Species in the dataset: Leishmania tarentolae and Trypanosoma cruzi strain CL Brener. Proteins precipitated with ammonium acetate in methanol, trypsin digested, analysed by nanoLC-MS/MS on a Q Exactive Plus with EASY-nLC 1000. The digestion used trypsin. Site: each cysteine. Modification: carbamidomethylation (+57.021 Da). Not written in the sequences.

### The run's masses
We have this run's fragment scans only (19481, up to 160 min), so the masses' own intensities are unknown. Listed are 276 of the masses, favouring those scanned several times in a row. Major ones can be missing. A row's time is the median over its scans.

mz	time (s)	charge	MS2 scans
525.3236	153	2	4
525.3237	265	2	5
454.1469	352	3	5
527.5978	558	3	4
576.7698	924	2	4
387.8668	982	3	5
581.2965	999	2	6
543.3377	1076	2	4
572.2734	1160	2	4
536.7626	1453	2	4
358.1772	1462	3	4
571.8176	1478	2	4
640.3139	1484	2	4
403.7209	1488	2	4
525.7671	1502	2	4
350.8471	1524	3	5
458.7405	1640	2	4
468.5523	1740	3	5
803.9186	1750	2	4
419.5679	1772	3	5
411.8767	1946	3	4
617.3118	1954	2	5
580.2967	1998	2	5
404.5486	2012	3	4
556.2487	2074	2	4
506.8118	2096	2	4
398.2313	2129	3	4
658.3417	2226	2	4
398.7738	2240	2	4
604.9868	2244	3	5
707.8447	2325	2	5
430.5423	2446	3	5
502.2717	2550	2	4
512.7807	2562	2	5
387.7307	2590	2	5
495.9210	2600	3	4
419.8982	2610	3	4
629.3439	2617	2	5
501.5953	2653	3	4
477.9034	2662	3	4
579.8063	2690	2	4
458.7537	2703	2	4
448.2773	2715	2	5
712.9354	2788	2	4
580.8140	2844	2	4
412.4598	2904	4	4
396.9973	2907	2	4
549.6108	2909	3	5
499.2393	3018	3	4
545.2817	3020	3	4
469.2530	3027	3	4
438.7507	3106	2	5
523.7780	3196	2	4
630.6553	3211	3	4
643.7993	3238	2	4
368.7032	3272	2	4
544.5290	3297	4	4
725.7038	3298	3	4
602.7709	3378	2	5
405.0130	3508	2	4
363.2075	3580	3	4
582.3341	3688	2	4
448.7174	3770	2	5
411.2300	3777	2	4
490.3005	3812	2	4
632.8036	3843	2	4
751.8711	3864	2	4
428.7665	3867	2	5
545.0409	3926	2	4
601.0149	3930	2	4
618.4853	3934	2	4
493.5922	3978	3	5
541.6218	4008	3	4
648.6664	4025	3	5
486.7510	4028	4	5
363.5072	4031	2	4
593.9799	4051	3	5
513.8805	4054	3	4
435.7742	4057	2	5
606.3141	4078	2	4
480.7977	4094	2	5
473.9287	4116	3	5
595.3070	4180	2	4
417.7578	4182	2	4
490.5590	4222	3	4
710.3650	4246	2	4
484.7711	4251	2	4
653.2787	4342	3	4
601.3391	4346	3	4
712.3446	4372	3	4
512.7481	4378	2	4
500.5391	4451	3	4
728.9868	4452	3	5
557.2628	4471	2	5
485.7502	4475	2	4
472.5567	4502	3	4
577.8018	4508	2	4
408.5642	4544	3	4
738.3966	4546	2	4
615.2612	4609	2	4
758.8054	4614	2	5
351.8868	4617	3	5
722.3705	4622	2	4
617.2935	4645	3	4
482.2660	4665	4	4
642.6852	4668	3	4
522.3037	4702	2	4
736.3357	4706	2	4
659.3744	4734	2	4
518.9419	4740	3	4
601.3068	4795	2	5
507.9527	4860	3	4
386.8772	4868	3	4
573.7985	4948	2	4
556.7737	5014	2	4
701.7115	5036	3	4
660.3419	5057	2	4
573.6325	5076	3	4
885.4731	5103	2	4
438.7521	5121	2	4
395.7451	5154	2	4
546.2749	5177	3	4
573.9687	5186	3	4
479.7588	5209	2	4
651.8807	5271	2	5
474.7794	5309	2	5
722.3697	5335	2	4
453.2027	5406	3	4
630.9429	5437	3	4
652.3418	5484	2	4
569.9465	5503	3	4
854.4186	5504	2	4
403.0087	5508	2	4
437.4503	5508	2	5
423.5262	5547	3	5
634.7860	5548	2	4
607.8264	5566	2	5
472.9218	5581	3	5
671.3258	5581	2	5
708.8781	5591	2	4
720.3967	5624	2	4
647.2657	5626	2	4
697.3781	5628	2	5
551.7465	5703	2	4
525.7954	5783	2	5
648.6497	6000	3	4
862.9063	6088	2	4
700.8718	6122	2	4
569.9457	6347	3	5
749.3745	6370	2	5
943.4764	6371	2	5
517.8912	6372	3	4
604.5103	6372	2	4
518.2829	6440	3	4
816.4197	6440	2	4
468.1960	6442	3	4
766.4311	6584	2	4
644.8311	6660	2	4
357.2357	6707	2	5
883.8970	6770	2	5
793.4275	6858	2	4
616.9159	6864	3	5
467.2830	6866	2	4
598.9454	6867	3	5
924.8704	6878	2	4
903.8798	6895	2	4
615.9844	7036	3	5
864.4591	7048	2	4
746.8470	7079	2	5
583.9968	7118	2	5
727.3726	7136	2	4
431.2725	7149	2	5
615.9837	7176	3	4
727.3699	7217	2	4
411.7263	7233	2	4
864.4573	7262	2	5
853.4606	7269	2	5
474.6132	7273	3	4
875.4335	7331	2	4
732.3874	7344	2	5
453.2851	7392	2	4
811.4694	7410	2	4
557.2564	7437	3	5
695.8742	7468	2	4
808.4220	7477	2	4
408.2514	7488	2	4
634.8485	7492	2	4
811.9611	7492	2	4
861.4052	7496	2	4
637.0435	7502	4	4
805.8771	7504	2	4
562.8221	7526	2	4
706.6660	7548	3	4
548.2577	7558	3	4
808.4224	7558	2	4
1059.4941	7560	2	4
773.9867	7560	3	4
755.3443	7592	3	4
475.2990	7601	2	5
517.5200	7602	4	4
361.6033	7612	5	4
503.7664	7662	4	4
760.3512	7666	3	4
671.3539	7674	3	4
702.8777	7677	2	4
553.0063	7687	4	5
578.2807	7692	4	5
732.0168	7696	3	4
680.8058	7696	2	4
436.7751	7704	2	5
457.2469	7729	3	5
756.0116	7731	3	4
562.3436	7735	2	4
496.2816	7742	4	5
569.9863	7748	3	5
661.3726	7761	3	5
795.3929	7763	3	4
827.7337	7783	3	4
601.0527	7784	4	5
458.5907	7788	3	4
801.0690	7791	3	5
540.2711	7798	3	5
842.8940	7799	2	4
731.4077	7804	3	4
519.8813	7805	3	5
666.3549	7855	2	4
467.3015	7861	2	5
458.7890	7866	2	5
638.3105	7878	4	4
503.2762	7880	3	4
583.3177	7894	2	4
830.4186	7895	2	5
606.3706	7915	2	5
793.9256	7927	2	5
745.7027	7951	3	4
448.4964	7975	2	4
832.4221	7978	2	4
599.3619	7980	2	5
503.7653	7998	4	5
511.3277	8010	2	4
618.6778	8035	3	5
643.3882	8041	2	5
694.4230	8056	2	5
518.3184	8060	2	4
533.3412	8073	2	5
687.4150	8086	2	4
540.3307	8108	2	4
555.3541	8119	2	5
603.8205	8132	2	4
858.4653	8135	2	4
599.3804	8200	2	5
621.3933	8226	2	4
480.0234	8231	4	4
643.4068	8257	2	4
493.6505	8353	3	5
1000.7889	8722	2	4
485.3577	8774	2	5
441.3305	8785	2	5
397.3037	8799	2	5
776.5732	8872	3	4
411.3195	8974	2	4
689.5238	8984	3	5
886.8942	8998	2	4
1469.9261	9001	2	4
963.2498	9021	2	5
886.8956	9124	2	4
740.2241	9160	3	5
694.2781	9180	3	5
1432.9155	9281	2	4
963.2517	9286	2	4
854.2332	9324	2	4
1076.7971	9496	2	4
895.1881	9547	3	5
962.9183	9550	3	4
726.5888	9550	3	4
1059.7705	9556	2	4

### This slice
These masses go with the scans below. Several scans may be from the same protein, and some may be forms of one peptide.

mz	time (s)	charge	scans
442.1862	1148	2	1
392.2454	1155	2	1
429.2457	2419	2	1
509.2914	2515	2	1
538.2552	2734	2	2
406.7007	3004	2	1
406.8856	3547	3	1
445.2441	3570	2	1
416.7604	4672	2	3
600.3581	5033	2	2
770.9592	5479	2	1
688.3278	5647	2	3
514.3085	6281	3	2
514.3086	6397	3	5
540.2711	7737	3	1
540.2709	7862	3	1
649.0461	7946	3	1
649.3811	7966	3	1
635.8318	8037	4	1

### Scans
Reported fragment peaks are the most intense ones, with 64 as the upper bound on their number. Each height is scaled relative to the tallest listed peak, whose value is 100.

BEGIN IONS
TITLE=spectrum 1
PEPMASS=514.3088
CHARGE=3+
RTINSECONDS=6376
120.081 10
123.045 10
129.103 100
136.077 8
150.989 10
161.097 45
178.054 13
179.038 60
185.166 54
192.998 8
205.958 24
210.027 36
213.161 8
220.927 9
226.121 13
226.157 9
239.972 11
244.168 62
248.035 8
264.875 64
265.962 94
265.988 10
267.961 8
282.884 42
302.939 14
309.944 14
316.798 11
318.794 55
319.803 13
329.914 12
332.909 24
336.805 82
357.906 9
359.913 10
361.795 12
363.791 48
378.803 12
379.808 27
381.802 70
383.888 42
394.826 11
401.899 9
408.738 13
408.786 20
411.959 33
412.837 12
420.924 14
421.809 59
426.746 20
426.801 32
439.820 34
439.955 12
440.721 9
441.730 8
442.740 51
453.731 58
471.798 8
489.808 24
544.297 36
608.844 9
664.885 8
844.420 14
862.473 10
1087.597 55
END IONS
Peak annotations:
244.168  y2
862.473  y7
544.297  y9 2+
664.885  y11 2+
213.161  b2
129.103  y1-H2O
226.157  y2-H2O
185.166  a2
136.077  Imm-Y
Rank 1: VLLKPQYVDQIPK
P(correct): 0.90
From: Ribonuclease L inhibitor, putative (Tc00.1047053508637.150, Q4DLI2, Trypanosoma cruzi)

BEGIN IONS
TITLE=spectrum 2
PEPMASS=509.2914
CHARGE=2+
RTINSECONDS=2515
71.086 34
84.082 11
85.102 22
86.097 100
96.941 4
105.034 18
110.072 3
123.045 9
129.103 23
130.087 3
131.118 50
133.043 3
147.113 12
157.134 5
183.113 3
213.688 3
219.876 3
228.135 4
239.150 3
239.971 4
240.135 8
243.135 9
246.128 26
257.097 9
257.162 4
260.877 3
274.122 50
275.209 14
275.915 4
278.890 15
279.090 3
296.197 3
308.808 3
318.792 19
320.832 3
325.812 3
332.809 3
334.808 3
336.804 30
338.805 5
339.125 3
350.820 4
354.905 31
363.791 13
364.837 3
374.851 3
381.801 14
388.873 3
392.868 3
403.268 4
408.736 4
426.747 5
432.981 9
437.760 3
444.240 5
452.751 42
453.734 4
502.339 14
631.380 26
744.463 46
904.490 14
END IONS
Peak annotations:
147.113  y1
275.209  y2
403.268  y3
502.339  y4
631.380  y5
744.463  y6
904.490  y7
452.751  y7 2+
274.122  b2
129.103  y1-H2O
130.087  y1-NH3
444.240  y7-NH3 2+
246.128  a2
228.135  VQ internal
243.135  IE internal
257.162  QK internal
84.082  Imm-K-NH3
86.097  Imm-L/I
133.043  Imm-C(cam)
Rank 1: LCIEVQKK
P(correct): 0.99
From: Ribonuclease L inhibitor, putative (Tc00.1047053508637.150, Q4DLI2, Trypanosoma cruzi)

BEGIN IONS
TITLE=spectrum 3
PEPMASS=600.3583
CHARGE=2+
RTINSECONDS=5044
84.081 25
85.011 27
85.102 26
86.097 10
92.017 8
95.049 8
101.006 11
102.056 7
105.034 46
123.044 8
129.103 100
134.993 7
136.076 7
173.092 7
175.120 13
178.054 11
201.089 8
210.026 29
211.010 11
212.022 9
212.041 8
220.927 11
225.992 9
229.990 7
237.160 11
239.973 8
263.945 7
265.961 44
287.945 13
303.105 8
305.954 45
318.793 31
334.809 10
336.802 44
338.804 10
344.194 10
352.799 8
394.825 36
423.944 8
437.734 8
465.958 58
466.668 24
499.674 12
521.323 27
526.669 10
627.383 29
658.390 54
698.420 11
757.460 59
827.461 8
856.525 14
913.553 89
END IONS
Peak annotations:
175.120  y1
658.390  y6
757.460  y7
856.525  y8
913.553  y9
521.323  y10 2+
344.194  b4
84.081  Imm-K-NH3
86.097  Imm-L/I
102.056  Imm-E
Rank 1: GTKGVVGELLAR
P(correct): 0.99
From: Ribonuclease L inhibitor, putative (Tc00.1047053508637.150, Q4DLI2, Trypanosoma cruzi)

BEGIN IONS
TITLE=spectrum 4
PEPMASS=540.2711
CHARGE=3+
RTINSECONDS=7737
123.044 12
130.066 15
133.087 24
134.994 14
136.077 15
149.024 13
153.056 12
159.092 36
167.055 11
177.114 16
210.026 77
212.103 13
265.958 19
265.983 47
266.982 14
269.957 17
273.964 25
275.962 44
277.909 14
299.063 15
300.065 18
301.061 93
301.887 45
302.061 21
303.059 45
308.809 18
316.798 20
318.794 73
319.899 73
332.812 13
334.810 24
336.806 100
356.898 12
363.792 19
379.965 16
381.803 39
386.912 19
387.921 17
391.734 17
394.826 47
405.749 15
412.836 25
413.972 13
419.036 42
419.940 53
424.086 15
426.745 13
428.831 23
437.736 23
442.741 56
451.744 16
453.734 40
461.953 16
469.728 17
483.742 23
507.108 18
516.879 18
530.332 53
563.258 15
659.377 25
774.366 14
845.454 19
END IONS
Peak annotations:
530.332  y4
659.377  y5
845.454  y6
563.258  b4
774.366  b6
136.077  Imm-Y
159.092  Imm-W
Rank 1: YRNEPNWEEILR
P(correct): 0.90
From: Ribonuclease L inhibitor, putative (Tc00.1047053508637.150, Q4DLI2, Trypanosoma cruzi)

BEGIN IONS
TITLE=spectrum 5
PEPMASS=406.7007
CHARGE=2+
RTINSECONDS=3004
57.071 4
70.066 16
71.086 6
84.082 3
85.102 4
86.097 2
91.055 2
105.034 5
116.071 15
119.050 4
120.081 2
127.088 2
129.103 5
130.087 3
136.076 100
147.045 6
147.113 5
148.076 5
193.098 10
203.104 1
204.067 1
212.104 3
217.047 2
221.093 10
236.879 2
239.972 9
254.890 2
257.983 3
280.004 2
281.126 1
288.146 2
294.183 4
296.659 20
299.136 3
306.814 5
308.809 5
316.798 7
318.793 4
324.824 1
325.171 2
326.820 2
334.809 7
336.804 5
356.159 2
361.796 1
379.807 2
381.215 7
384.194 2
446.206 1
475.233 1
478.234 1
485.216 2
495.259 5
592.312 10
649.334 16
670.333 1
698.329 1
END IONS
Peak annotations:
147.113  y1
294.183  y2
381.215  y3
495.259  y4
592.312  y5
296.659  y5 2+
649.334  y6
325.171  y6 2+
221.093  b2
129.103  y1-H2O
130.087  y1-NH3
478.234  y4-NH3
288.146  y5-NH3 2+
193.098  a2
212.104  PN internal
281.126  PNS-H2O internal
299.136  PNS internal
356.159  GPNS internal
446.206  PNSF internal
70.066  Imm-P
84.082  Imm-K-NH3
120.081  Imm-F
136.076  Imm-Y
Rank 1: YGPNSFK
P(correct): 0.99
From: Ribonuclease L inhibitor, putative (Tc00.1047053508637.150, Q4DLI2, Trypanosoma cruzi)

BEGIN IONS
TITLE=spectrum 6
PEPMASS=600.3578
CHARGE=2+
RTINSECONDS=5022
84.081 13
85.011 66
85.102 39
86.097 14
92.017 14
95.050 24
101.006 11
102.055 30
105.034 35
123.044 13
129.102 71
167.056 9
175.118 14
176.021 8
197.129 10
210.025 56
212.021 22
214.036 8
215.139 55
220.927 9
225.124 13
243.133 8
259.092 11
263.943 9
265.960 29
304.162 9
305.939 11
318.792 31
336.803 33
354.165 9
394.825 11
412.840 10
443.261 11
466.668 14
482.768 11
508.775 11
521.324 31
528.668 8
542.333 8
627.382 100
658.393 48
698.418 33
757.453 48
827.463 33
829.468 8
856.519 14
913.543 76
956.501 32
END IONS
The same precursor as scan 3 and at about the same time. The peaks in common include scan 3's y1, y6, y7, y8, y9 and y10 2+.
Peak annotations:
175.118  y1
658.393  y6
757.453  y7
856.519  y8
913.543  y9
521.324  y10 2+
443.261  b5
542.333  b6
84.081  Imm-K-NH3
86.097  Imm-L/I
102.055  Imm-E
Rank 1: GTKGVVGELLAR
P(correct): 0.99
From: Ribonuclease L inhibitor, putative (Tc00.1047053508637.150, Q4DLI2, Trypanosoma cruzi)
Looks chimeric with: ELEEAPLIER [z=2] - b2 243.133, y2 304.162, y5 627.382, y6 698.418, y7 827.463, y8 956.501

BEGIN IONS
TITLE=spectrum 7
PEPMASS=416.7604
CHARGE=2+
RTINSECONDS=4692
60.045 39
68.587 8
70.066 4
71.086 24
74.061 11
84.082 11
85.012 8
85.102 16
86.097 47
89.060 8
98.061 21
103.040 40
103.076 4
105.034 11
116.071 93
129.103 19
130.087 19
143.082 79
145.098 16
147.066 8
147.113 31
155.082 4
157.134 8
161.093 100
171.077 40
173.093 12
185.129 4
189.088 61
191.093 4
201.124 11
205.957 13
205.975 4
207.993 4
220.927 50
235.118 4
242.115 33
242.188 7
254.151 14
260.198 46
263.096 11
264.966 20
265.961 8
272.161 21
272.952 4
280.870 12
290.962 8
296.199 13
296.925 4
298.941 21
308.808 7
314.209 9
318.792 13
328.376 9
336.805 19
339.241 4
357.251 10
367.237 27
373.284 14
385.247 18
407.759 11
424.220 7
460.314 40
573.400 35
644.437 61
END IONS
Peak annotations:
147.113  y1
260.198  y2
373.284  y3
460.314  y4
573.400  y5
644.437  y6
189.088  b2
129.103  y1-H2O
130.087  y1-NH3
242.188  y2-H2O
314.209  y6-NH3 2+
171.077  b2-H2O
242.115  b3-H2O
60.045  a1
161.093  a2
407.759  parent-H2O 2+
145.098  TA-CO internal
155.082  TA-H2O internal
157.134  AL-CO internal
173.093  TA internal
185.129  AL internal
201.124  LS internal
254.151  ALS-H2O internal
272.161  ALS internal
385.247  ALSI internal
74.061  Imm-T
84.082  Imm-K-NH3
86.097  Imm-L/I
Rank 1: STALSILK
P(correct): 0.99
From: Ribonuclease L inhibitor, putative (Tc00.1047053508637.150, Q4DLI2, Trypanosoma cruzi)

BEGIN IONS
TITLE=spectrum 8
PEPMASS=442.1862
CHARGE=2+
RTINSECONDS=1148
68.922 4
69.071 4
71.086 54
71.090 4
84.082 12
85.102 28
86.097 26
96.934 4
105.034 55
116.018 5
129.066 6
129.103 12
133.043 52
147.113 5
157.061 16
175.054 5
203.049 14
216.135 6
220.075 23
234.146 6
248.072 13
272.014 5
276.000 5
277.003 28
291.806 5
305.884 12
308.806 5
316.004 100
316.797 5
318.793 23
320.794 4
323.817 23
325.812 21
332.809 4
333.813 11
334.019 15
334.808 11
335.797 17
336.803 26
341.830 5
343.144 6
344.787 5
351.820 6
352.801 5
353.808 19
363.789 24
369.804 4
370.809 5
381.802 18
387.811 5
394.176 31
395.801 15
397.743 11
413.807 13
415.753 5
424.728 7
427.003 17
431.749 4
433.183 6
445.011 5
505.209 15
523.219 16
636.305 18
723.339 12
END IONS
Peak annotations:
147.113  y1
234.146  y2
394.176  y3
523.219  y4
636.305  y5
723.339  y6
248.072  b2
129.103  y1-H2O
216.135  y2-H2O
505.209  y4-H2O
343.144  b3-H2O
133.043  a1
220.075  a2
433.183  parent-H2O 2+
84.082  Imm-K-NH3
86.097  Imm-L/I
Rank 1: CSLECSK
P(correct): 0.99
From: Ribonuclease L inhibitor, putative (Tc00.1047053508637.150, Q4DLI2, Trypanosoma cruzi)

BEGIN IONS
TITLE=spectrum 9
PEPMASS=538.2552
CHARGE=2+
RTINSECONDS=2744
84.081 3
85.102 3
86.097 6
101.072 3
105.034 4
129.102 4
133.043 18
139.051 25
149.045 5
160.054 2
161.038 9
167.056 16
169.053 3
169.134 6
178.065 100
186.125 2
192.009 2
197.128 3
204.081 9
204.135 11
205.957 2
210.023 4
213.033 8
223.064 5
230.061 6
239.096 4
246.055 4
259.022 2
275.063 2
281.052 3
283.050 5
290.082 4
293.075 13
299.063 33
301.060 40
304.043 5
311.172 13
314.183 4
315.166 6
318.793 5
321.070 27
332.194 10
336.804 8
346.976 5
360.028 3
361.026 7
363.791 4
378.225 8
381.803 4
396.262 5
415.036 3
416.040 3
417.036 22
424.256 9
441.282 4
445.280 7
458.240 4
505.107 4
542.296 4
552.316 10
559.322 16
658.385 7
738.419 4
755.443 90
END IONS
Peak annotations:
204.135  y2
332.194  y3
445.280  y4
559.322  y5
658.385  y6
755.443  y7
378.225  y7 2+
458.240  y8 2+
321.070  b2
129.102  y1-H2O
186.125  y2-H2O
314.183  y3-H2O
315.166  y3-NH3
542.296  y5-NH3
738.419  y7-NH3
133.043  a1
293.075  a2
311.172  PVN internal
424.256  PVNL internal
552.316  PVNLQ internal
84.081  Imm-K-NH3
86.097  Imm-L/I
101.072  Imm-Q
Rank 1: CCPVNLQGK
P(correct): 0.99
From: Ribonuclease L inhibitor, putative (Tc00.1047053508637.150, Q4DLI2, Trypanosoma cruzi)

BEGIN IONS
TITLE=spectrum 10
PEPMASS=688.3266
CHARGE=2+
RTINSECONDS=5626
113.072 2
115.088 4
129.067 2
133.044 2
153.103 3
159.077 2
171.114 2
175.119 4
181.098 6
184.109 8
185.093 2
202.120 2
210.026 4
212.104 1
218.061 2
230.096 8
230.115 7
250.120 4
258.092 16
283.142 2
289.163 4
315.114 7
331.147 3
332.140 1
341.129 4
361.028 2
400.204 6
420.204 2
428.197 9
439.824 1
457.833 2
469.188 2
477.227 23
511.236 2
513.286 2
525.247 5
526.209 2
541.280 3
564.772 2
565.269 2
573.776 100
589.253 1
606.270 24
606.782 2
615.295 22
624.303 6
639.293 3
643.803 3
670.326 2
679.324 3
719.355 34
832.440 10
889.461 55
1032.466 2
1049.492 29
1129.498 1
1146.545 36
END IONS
Peak annotations:
175.119  y1
289.163  y2
420.204  y3
477.227  y4
606.270  y5
719.355  y6
832.440  y7
889.461  y8
1049.492  y9
525.247  y9 2+
1146.545  y10
573.776  y10 2+
624.303  y11 2+
129.067  b2
230.115  b3
1032.466  y9-NH3
564.772  y10-H2O 2+
565.269  y10-NH3 2+
615.295  y11-H2O 2+
643.803  y12-H2O 2+
212.104  b3-H2O
469.188  b5-H2O
526.209  b6-H2O
639.293  b7-H2O
202.120  a3
679.324  parent-H2O 2+
159.077  GT internal
171.114  GL internal
218.061  CG internal
230.096  PC-CO internal
258.092  PC internal
315.114  PCG internal
331.147  CGL internal
428.197  PCGL internal
541.280  PCGLL internal
670.326  PCGLLE internal
133.044  Imm-C(cam)
Rank 1: AGTPCGLLEGMNR
P(correct): 0.99
From: a variant or close relative of Ribonuclease L inhibitor, putative (Tc00.1047053508637.150, Q4DLI2, Trypanosoma cruzi)

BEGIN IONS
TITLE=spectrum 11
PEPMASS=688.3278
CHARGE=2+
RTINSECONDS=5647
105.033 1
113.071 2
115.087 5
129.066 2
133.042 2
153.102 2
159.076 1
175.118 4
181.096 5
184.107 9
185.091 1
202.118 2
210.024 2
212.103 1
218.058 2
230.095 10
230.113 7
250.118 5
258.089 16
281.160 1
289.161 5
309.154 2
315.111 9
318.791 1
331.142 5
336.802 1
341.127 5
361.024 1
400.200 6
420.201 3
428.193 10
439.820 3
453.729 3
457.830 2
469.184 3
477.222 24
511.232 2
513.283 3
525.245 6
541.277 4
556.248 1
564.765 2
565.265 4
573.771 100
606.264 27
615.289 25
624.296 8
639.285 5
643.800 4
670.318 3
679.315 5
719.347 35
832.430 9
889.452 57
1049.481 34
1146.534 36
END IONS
Same precursor as scan 10 and at about the same time. Recurring here: that scan's y6, y7, y8, y9, y9 2+, y10, y10 2+ and y11 2+.
Peak annotations:
175.118  y1
289.161  y2
420.201  y3
477.222  y4
606.264  y5
719.347  y6
832.430  y7
889.452  y8
1049.481  y9
525.245  y9 2+
1146.534  y10
573.771  y10 2+
624.296  y11 2+
129.066  b2
230.113  b3
564.765  y10-H2O 2+
615.289  y11-H2O 2+
643.800  y12-H2O 2+
212.103  b3-H2O
309.154  b4-H2O
469.184  b5-H2O
639.285  b7-H2O
202.118  a3
679.315  parent-H2O 2+
159.076  GT internal
218.058  CG internal
230.095  PC-CO internal
258.089  PC internal
315.111  PCG internal
331.142  CGL internal
428.193  PCGL internal
541.277  PCGLL internal
670.318  PCGLLE internal
133.042  Imm-C(cam)
Rank 1: AGTPCGLLEGMNR
P(correct): 0.99
From: a variant or close relative of Ribonuclease L inhibitor, putative (Tc00.1047053508637.150, Q4DLI2, Trypanosoma cruzi)

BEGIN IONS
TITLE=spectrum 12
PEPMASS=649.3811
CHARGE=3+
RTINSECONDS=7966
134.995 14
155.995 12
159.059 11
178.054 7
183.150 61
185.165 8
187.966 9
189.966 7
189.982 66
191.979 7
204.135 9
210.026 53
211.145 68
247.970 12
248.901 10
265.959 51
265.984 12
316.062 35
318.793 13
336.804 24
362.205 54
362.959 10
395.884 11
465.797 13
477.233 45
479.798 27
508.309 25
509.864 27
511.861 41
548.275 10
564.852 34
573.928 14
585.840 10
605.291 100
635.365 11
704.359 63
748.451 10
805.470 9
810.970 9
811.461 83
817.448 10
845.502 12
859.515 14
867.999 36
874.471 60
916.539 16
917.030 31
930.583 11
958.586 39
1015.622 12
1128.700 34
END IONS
Peak annotations:
204.135  y2
362.205  y4
477.233  y5
548.275  y6
605.291  y7
704.359  y8
817.448  y9
874.471  y10
811.461  y17 2+
867.999  y18 2+
916.539  y19 2+
211.145  b2
859.515  b8
958.586  b9
479.798  b9 2+
1128.700  b11
564.852  b11 2+
183.150  a2
635.365  PRPGQV internal
Rank 1: LPLPRPGQVLGLVGAN(deam)GTGK via the M+1 peak
P(correct): 0.75
From: Ribonuclease L inhibitor, putative (Tc00.1047053508637.150, Q4DLI2, Trypanosoma cruzi), if the peptide is right

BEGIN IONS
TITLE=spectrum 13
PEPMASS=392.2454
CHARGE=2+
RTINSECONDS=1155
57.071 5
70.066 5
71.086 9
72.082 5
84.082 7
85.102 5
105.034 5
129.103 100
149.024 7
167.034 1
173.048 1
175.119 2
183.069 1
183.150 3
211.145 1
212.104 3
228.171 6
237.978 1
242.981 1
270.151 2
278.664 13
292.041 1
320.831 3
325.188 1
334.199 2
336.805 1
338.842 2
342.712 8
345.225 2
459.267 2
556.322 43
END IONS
Peak annotations:
175.119  y1
345.225  y3
459.267  y4
556.322  y5
278.664  y5 2+
342.712  y6 2+
228.171  b2
270.151  y5-NH3 2+
334.199  y6-NH3 2+
211.145  b2-NH3
325.188  PNL internal
70.066  Imm-P
72.082  Imm-V
84.082  Imm-K-NH3
Rank 1: VKPNLGR
P(correct): 0.99
From: Ribonuclease L inhibitor, putative (Tc00.1047053508637.150, Q4DLI2, Trypanosoma cruzi)

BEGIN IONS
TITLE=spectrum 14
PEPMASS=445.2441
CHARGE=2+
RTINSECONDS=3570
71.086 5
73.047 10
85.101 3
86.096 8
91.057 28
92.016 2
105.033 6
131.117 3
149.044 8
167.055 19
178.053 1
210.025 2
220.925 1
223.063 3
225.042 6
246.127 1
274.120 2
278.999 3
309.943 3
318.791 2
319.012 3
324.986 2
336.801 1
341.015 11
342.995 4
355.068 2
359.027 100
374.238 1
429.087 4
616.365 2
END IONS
Compared with scan 2, the neutral mass is about 128.09 Da lighter. Recurring here: that scan's b2. Moved by the same mass: that scan's y4 to 374.238 (y3 here), y6 to 616.365 (y5 here).
Peak annotations:
374.238  y3
616.365  y5
274.120  b2
246.127  a2
86.096  Imm-L/I
Rank 1: LCIEVQK
P(correct): 0.85
From: Ribonuclease L inhibitor, putative (Tc00.1047053508637.150, Q4DLI2, Trypanosoma cruzi)

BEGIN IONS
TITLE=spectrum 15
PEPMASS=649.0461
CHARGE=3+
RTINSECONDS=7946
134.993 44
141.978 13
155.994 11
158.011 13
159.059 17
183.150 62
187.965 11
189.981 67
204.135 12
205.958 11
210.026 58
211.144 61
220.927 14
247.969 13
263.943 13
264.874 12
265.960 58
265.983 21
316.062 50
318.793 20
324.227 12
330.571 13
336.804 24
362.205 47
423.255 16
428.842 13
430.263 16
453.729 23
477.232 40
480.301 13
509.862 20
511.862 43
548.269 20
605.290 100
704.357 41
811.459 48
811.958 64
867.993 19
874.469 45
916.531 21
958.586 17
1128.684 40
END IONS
Peak annotations:
204.135  y2
362.205  y4
477.232  y5
548.269  y6
605.290  y7
704.357  y8
874.469  y10
811.459  y17 2+
867.993  y18 2+
916.531  y19 2+
211.144  b2
324.227  b3
430.263  b8 2+
958.586  b9
1128.684  b11
183.150  a2
811.958  y17 2+ isotope
Rank 1: LPLPRPGQVLGLVGAN(deam)GTGK
P(correct): 0.99
From: Ribonuclease L inhibitor, putative (Tc00.1047053508637.150, Q4DLI2, Trypanosoma cruzi)

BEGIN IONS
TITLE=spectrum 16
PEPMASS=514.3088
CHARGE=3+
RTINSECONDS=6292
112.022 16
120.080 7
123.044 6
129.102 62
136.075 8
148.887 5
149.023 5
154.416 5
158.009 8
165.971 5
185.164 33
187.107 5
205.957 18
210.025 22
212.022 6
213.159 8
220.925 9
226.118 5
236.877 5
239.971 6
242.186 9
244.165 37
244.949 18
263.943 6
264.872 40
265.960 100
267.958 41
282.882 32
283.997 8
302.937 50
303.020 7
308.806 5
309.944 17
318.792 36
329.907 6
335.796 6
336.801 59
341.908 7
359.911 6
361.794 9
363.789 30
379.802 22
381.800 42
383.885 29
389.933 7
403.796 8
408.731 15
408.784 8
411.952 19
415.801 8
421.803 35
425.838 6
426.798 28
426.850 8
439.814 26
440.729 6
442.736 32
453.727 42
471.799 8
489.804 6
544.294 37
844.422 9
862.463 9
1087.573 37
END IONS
Same precursor as scan 1. Shared peaks include that scan's b2, y2, y7 and y9 2+.
Peak annotations:
244.165  y2
862.463  y7
1087.573  y9
544.294  y9 2+
213.159  b2
129.102  y1-H2O
185.164  a2
136.075  Imm-Y
Rank 1: VLLKPQYVDQIPK
P(correct): 0.90
From: Ribonuclease L inhibitor, putative (Tc00.1047053508637.150, Q4DLI2, Trypanosoma cruzi)

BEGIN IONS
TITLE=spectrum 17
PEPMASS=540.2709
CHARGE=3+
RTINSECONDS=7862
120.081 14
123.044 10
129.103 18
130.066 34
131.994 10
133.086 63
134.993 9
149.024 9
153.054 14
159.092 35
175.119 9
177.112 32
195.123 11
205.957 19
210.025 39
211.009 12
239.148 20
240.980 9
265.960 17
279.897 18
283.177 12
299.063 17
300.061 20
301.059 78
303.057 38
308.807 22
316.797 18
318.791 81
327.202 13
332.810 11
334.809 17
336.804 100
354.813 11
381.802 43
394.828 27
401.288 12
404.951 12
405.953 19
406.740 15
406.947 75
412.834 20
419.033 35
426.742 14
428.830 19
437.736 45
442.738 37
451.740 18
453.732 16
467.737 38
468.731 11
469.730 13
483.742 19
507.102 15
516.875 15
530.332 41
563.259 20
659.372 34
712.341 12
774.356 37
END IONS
The same precursor as scan 4, but 2 min later. The peaks in common include that scan's b4, b6, y4 and y5.
Peak annotations:
175.119  y1
401.288  y3
530.332  y4
659.372  y5
563.259  b4
774.356  b6
159.092  Imm-W
Rank 1: YRNEPNWEEILR
P(correct): 0.90
From: Ribonuclease L inhibitor, putative (Tc00.1047053508637.150, Q4DLI2, Trypanosoma cruzi)

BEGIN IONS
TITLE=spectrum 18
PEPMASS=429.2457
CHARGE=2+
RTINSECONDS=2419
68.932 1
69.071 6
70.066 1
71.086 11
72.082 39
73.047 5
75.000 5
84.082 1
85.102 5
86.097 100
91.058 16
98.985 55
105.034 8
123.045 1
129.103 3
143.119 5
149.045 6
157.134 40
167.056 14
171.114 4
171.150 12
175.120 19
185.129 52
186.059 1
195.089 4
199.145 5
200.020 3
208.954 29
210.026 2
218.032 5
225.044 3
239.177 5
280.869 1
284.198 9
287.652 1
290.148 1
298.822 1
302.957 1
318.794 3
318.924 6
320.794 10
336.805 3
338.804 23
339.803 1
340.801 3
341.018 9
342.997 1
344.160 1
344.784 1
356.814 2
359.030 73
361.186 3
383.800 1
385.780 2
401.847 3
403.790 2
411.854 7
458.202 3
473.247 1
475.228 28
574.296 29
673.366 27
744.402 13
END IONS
Peak annotations:
175.120  y1
290.148  y2
361.186  y3
475.228  y4
574.296  y5
287.652  y5 2+
673.366  y6
744.402  y7
185.129  b2
284.198  b3
344.160  y3-NH3
458.202  y4-NH3
157.134  a2
143.119  AV-CO internal
171.114  AV internal
171.150  VV-CO internal
199.145  VV internal
72.082  Imm-V
86.097  Imm-L/I
Rank 1: IAVVNADR
P(correct): 0.99
From: Ribonuclease L inhibitor, putative (Tc00.1047053508637.150, Q4DLI2, Trypanosoma cruzi)

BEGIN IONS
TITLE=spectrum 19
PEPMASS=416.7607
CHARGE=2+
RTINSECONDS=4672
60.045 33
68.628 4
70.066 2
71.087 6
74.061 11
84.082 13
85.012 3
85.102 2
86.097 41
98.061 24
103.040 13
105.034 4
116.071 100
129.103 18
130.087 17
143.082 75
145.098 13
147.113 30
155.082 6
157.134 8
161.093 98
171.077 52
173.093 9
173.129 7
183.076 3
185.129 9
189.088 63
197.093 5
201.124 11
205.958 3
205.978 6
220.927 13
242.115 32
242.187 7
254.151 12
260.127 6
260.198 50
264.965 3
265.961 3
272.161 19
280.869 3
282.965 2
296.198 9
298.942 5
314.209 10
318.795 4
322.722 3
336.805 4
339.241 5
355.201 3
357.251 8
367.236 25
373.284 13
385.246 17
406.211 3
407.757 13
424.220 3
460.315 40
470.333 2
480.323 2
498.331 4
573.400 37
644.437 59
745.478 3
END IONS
The same precursor as scan 7 and at about the same time. Recurring here: scan 7's b2, y1, y2, y3, y4, y5 and y6.
Peak annotations:
147.113  y1
260.198  y2
373.284  y3
460.315  y4
573.400  y5
644.437  y6
322.722  y6 2+
745.478  y7
189.088  b2
260.127  b3
129.103  y1-H2O
130.087  y1-NH3
242.187  y2-H2O
314.209  y6-NH3 2+
171.077  b2-H2O
242.115  b3-H2O
355.201  b4-H2O
60.045  a1
161.093  a2
407.757  parent-H2O 2+
145.098  TA-CO internal
155.082  TA-H2O internal
157.134  AL-CO internal
173.093  TA internal
173.129  LS-CO internal
185.129  AL internal
201.124  LS internal
254.151  ALS-H2O internal
272.161  ALS internal
385.246  ALSI internal
74.061  Imm-T
84.082  Imm-K-NH3
86.097  Imm-L/I
Rank 1: STALSILK
P(correct): 0.99
From: Ribonuclease L inhibitor, putative (Tc00.1047053508637.150, Q4DLI2, Trypanosoma cruzi)

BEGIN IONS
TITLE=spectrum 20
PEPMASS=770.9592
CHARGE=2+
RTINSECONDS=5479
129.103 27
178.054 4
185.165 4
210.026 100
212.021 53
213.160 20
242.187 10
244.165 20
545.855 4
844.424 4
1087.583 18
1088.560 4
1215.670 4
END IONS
Same neutral mass as scan 16, at another charge, but 14 min earlier. Recurring here: that scan's b2, y2 and y9.
Peak annotations:
244.165  y2
1087.583  y9
1215.670  y10
213.160  b2
129.103  y1-H2O
185.165  a2
Rank 1: VLLKPQYVDQIPK
P(correct): 0.90
From: Ribonuclease L inhibitor, putative (Tc00.1047053508637.150, Q4DLI2, Trypanosoma cruzi)

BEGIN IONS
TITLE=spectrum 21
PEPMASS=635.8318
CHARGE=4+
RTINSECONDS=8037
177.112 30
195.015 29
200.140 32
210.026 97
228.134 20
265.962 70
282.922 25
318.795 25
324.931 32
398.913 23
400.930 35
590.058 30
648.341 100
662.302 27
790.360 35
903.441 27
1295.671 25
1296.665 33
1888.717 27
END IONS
Peak annotations:
1295.671  y11
648.341  y11 2+
662.302  b6
790.360  b7
903.441  b8
1296.665  y11 isotope
Rank 1: CPYGAIQIIN(deam)LPSNLEKDTVHR via the M+1 peak
P(correct): 0.40
Other contenders: CPYGAIQIINLPSNLEKDTVHR via the M+2 peak - 0.15
Deamidation and a 13C precursor both add about 1 Da.
From: Ribonuclease L inhibitor, putative (Tc00.1047053508637.150, Q4DLI2, Trypanosoma cruzi), if the peptide is right

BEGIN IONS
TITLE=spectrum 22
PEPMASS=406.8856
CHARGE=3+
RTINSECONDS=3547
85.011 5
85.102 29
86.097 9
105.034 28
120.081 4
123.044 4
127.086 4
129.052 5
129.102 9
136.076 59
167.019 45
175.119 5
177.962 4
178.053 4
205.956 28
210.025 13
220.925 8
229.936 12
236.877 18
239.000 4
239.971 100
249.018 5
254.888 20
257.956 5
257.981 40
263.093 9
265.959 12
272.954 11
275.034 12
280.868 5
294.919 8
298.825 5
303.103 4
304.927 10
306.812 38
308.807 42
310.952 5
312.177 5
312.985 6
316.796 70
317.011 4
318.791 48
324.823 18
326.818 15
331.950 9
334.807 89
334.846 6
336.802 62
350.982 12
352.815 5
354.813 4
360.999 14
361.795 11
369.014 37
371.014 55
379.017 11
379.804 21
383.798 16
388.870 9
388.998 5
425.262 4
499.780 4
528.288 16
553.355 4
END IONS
Relative to scan 5, the neutral mass is about 406.25 Da heavier. Shifted by that mass, divided by the ion's charge: scan 5's y1 to 553.355 (y4 here), y5 2+ to 499.780 (y8 2+ here), y6 2+ to 528.288 (y9 2+ here).
Peak annotations:
175.119  y1
312.177  y2
425.262  y3
553.355  y4
499.780  y8 2+
528.288  y9 2+
86.097  Imm-L/I
120.081  Imm-F
136.076  Imm-Y
Rank 1: YGPNSFKLHR
P(correct): 0.90
From: Ribonuclease L inhibitor, putative (Tc00.1047053508637.150, Q4DLI2, Trypanosoma cruzi)

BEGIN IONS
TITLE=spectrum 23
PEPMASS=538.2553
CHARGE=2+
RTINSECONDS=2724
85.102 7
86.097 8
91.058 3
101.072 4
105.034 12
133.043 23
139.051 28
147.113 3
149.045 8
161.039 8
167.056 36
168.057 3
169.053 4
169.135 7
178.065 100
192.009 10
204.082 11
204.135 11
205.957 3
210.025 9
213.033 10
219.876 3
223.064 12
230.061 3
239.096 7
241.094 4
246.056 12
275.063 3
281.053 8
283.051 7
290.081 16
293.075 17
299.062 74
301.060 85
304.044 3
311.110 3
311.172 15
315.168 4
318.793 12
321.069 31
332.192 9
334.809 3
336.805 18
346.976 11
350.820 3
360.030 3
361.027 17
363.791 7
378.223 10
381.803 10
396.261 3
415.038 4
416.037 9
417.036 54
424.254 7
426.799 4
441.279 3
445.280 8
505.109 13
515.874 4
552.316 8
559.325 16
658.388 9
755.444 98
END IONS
The same precursor as scan 9 and at about the same time. The peaks in common include scan 9's b2, y2, y3, y4, y5, y6, y7 and y7 2+.
Peak annotations:
147.113  y1
204.135  y2
332.192  y3
445.280  y4
559.325  y5
658.388  y6
755.444  y7
378.223  y7 2+
321.069  b2
315.168  y3-NH3
133.043  a1
293.075  a2
311.172  PVN internal
424.254  PVNL internal
552.316  PVNLQ internal
86.097  Imm-L/I
101.072  Imm-Q
Rank 1: CCPVNLQGK
P(correct): 0.99
From: Ribonuclease L inhibitor, putative (Tc00.1047053508637.150, Q4DLI2, Trypanosoma cruzi)

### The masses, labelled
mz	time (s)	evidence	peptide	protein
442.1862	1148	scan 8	CSLECSK	Ribonuclease L inhibitor, putative (Q4DLI2)
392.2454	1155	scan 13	VKPNLGR	Ribonuclease L inhibitor, putative (Q4DLI2)
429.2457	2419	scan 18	IAVVNADR	Ribonuclease L inhibitor, putative (Q4DLI2)
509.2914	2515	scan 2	LCIEVQKK	Ribonuclease L inhibitor, putative (Q4DLI2)
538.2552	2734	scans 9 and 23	CCPVNLQGK	Ribonuclease L inhibitor, putative (Q4DLI2)
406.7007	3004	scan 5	YGPNSFK	Ribonuclease L inhibitor, putative (Q4DLI2)
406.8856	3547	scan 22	YGPNSFKLHR	Ribonuclease L inhibitor, putative (Q4DLI2)
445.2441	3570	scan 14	LCIEVQK	Ribonuclease L inhibitor, putative (Q4DLI2)
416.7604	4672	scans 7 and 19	STALSILK	Ribonuclease L inhibitor, putative (Q4DLI2)
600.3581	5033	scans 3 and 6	GTKGVVGELLAR	Ribonuclease L inhibitor, putative (Q4DLI2)
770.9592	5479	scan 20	VLLKPQYVDQIPK	Ribonuclease L inhibitor, putative (Q4DLI2)
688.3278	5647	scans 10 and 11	AGTPCGLLEGMNR	a variant or close relative of Ribonuclease L inhibitor, putative (Q4DLI2)
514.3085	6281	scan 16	VLLKPQYVDQIPK	Ribonuclease L inhibitor, putative (Q4DLI2)
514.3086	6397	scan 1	VLLKPQYVDQIPK	Ribonuclease L inhibitor, putative (Q4DLI2)
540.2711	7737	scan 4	YRNEPNWEEILR	Ribonuclease L inhibitor, putative (Q4DLI2)
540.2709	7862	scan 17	YRNEPNWEEILR	Ribonuclease L inhibitor, putative (Q4DLI2)
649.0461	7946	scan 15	LPLPRPGQVLGLVGAN(deam)GTGK	Ribonuclease L inhibitor, putative (Q4DLI2)
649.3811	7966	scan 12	LPLPRPGQVLGLVGAN(deam)GTGK via the M+1 peak (uncertain)	Ribonuclease L inhibitor, putative (Q4DLI2), if the peptide is right
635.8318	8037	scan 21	CPYGAIQIIN(deam)LPSNLEKDTVHR via the M+1 peak (only a guess)	Ribonuclease L inhibitor, putative (Q4DLI2), if the peptide is right

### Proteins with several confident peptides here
- Scans 1, 2, 3, 4, 5, 6, 7, 8, 9, 10, 11, 13, 14, 15, 16, 17, 18, 19, 20, 22 and 23: 14 peptides of Ribonuclease L inhibitor, putative (Tc00.1047053508637.150, Q4DLI2, Trypanosoma cruzi) or of its close relatives. Scans 12 and 21 may belong here too.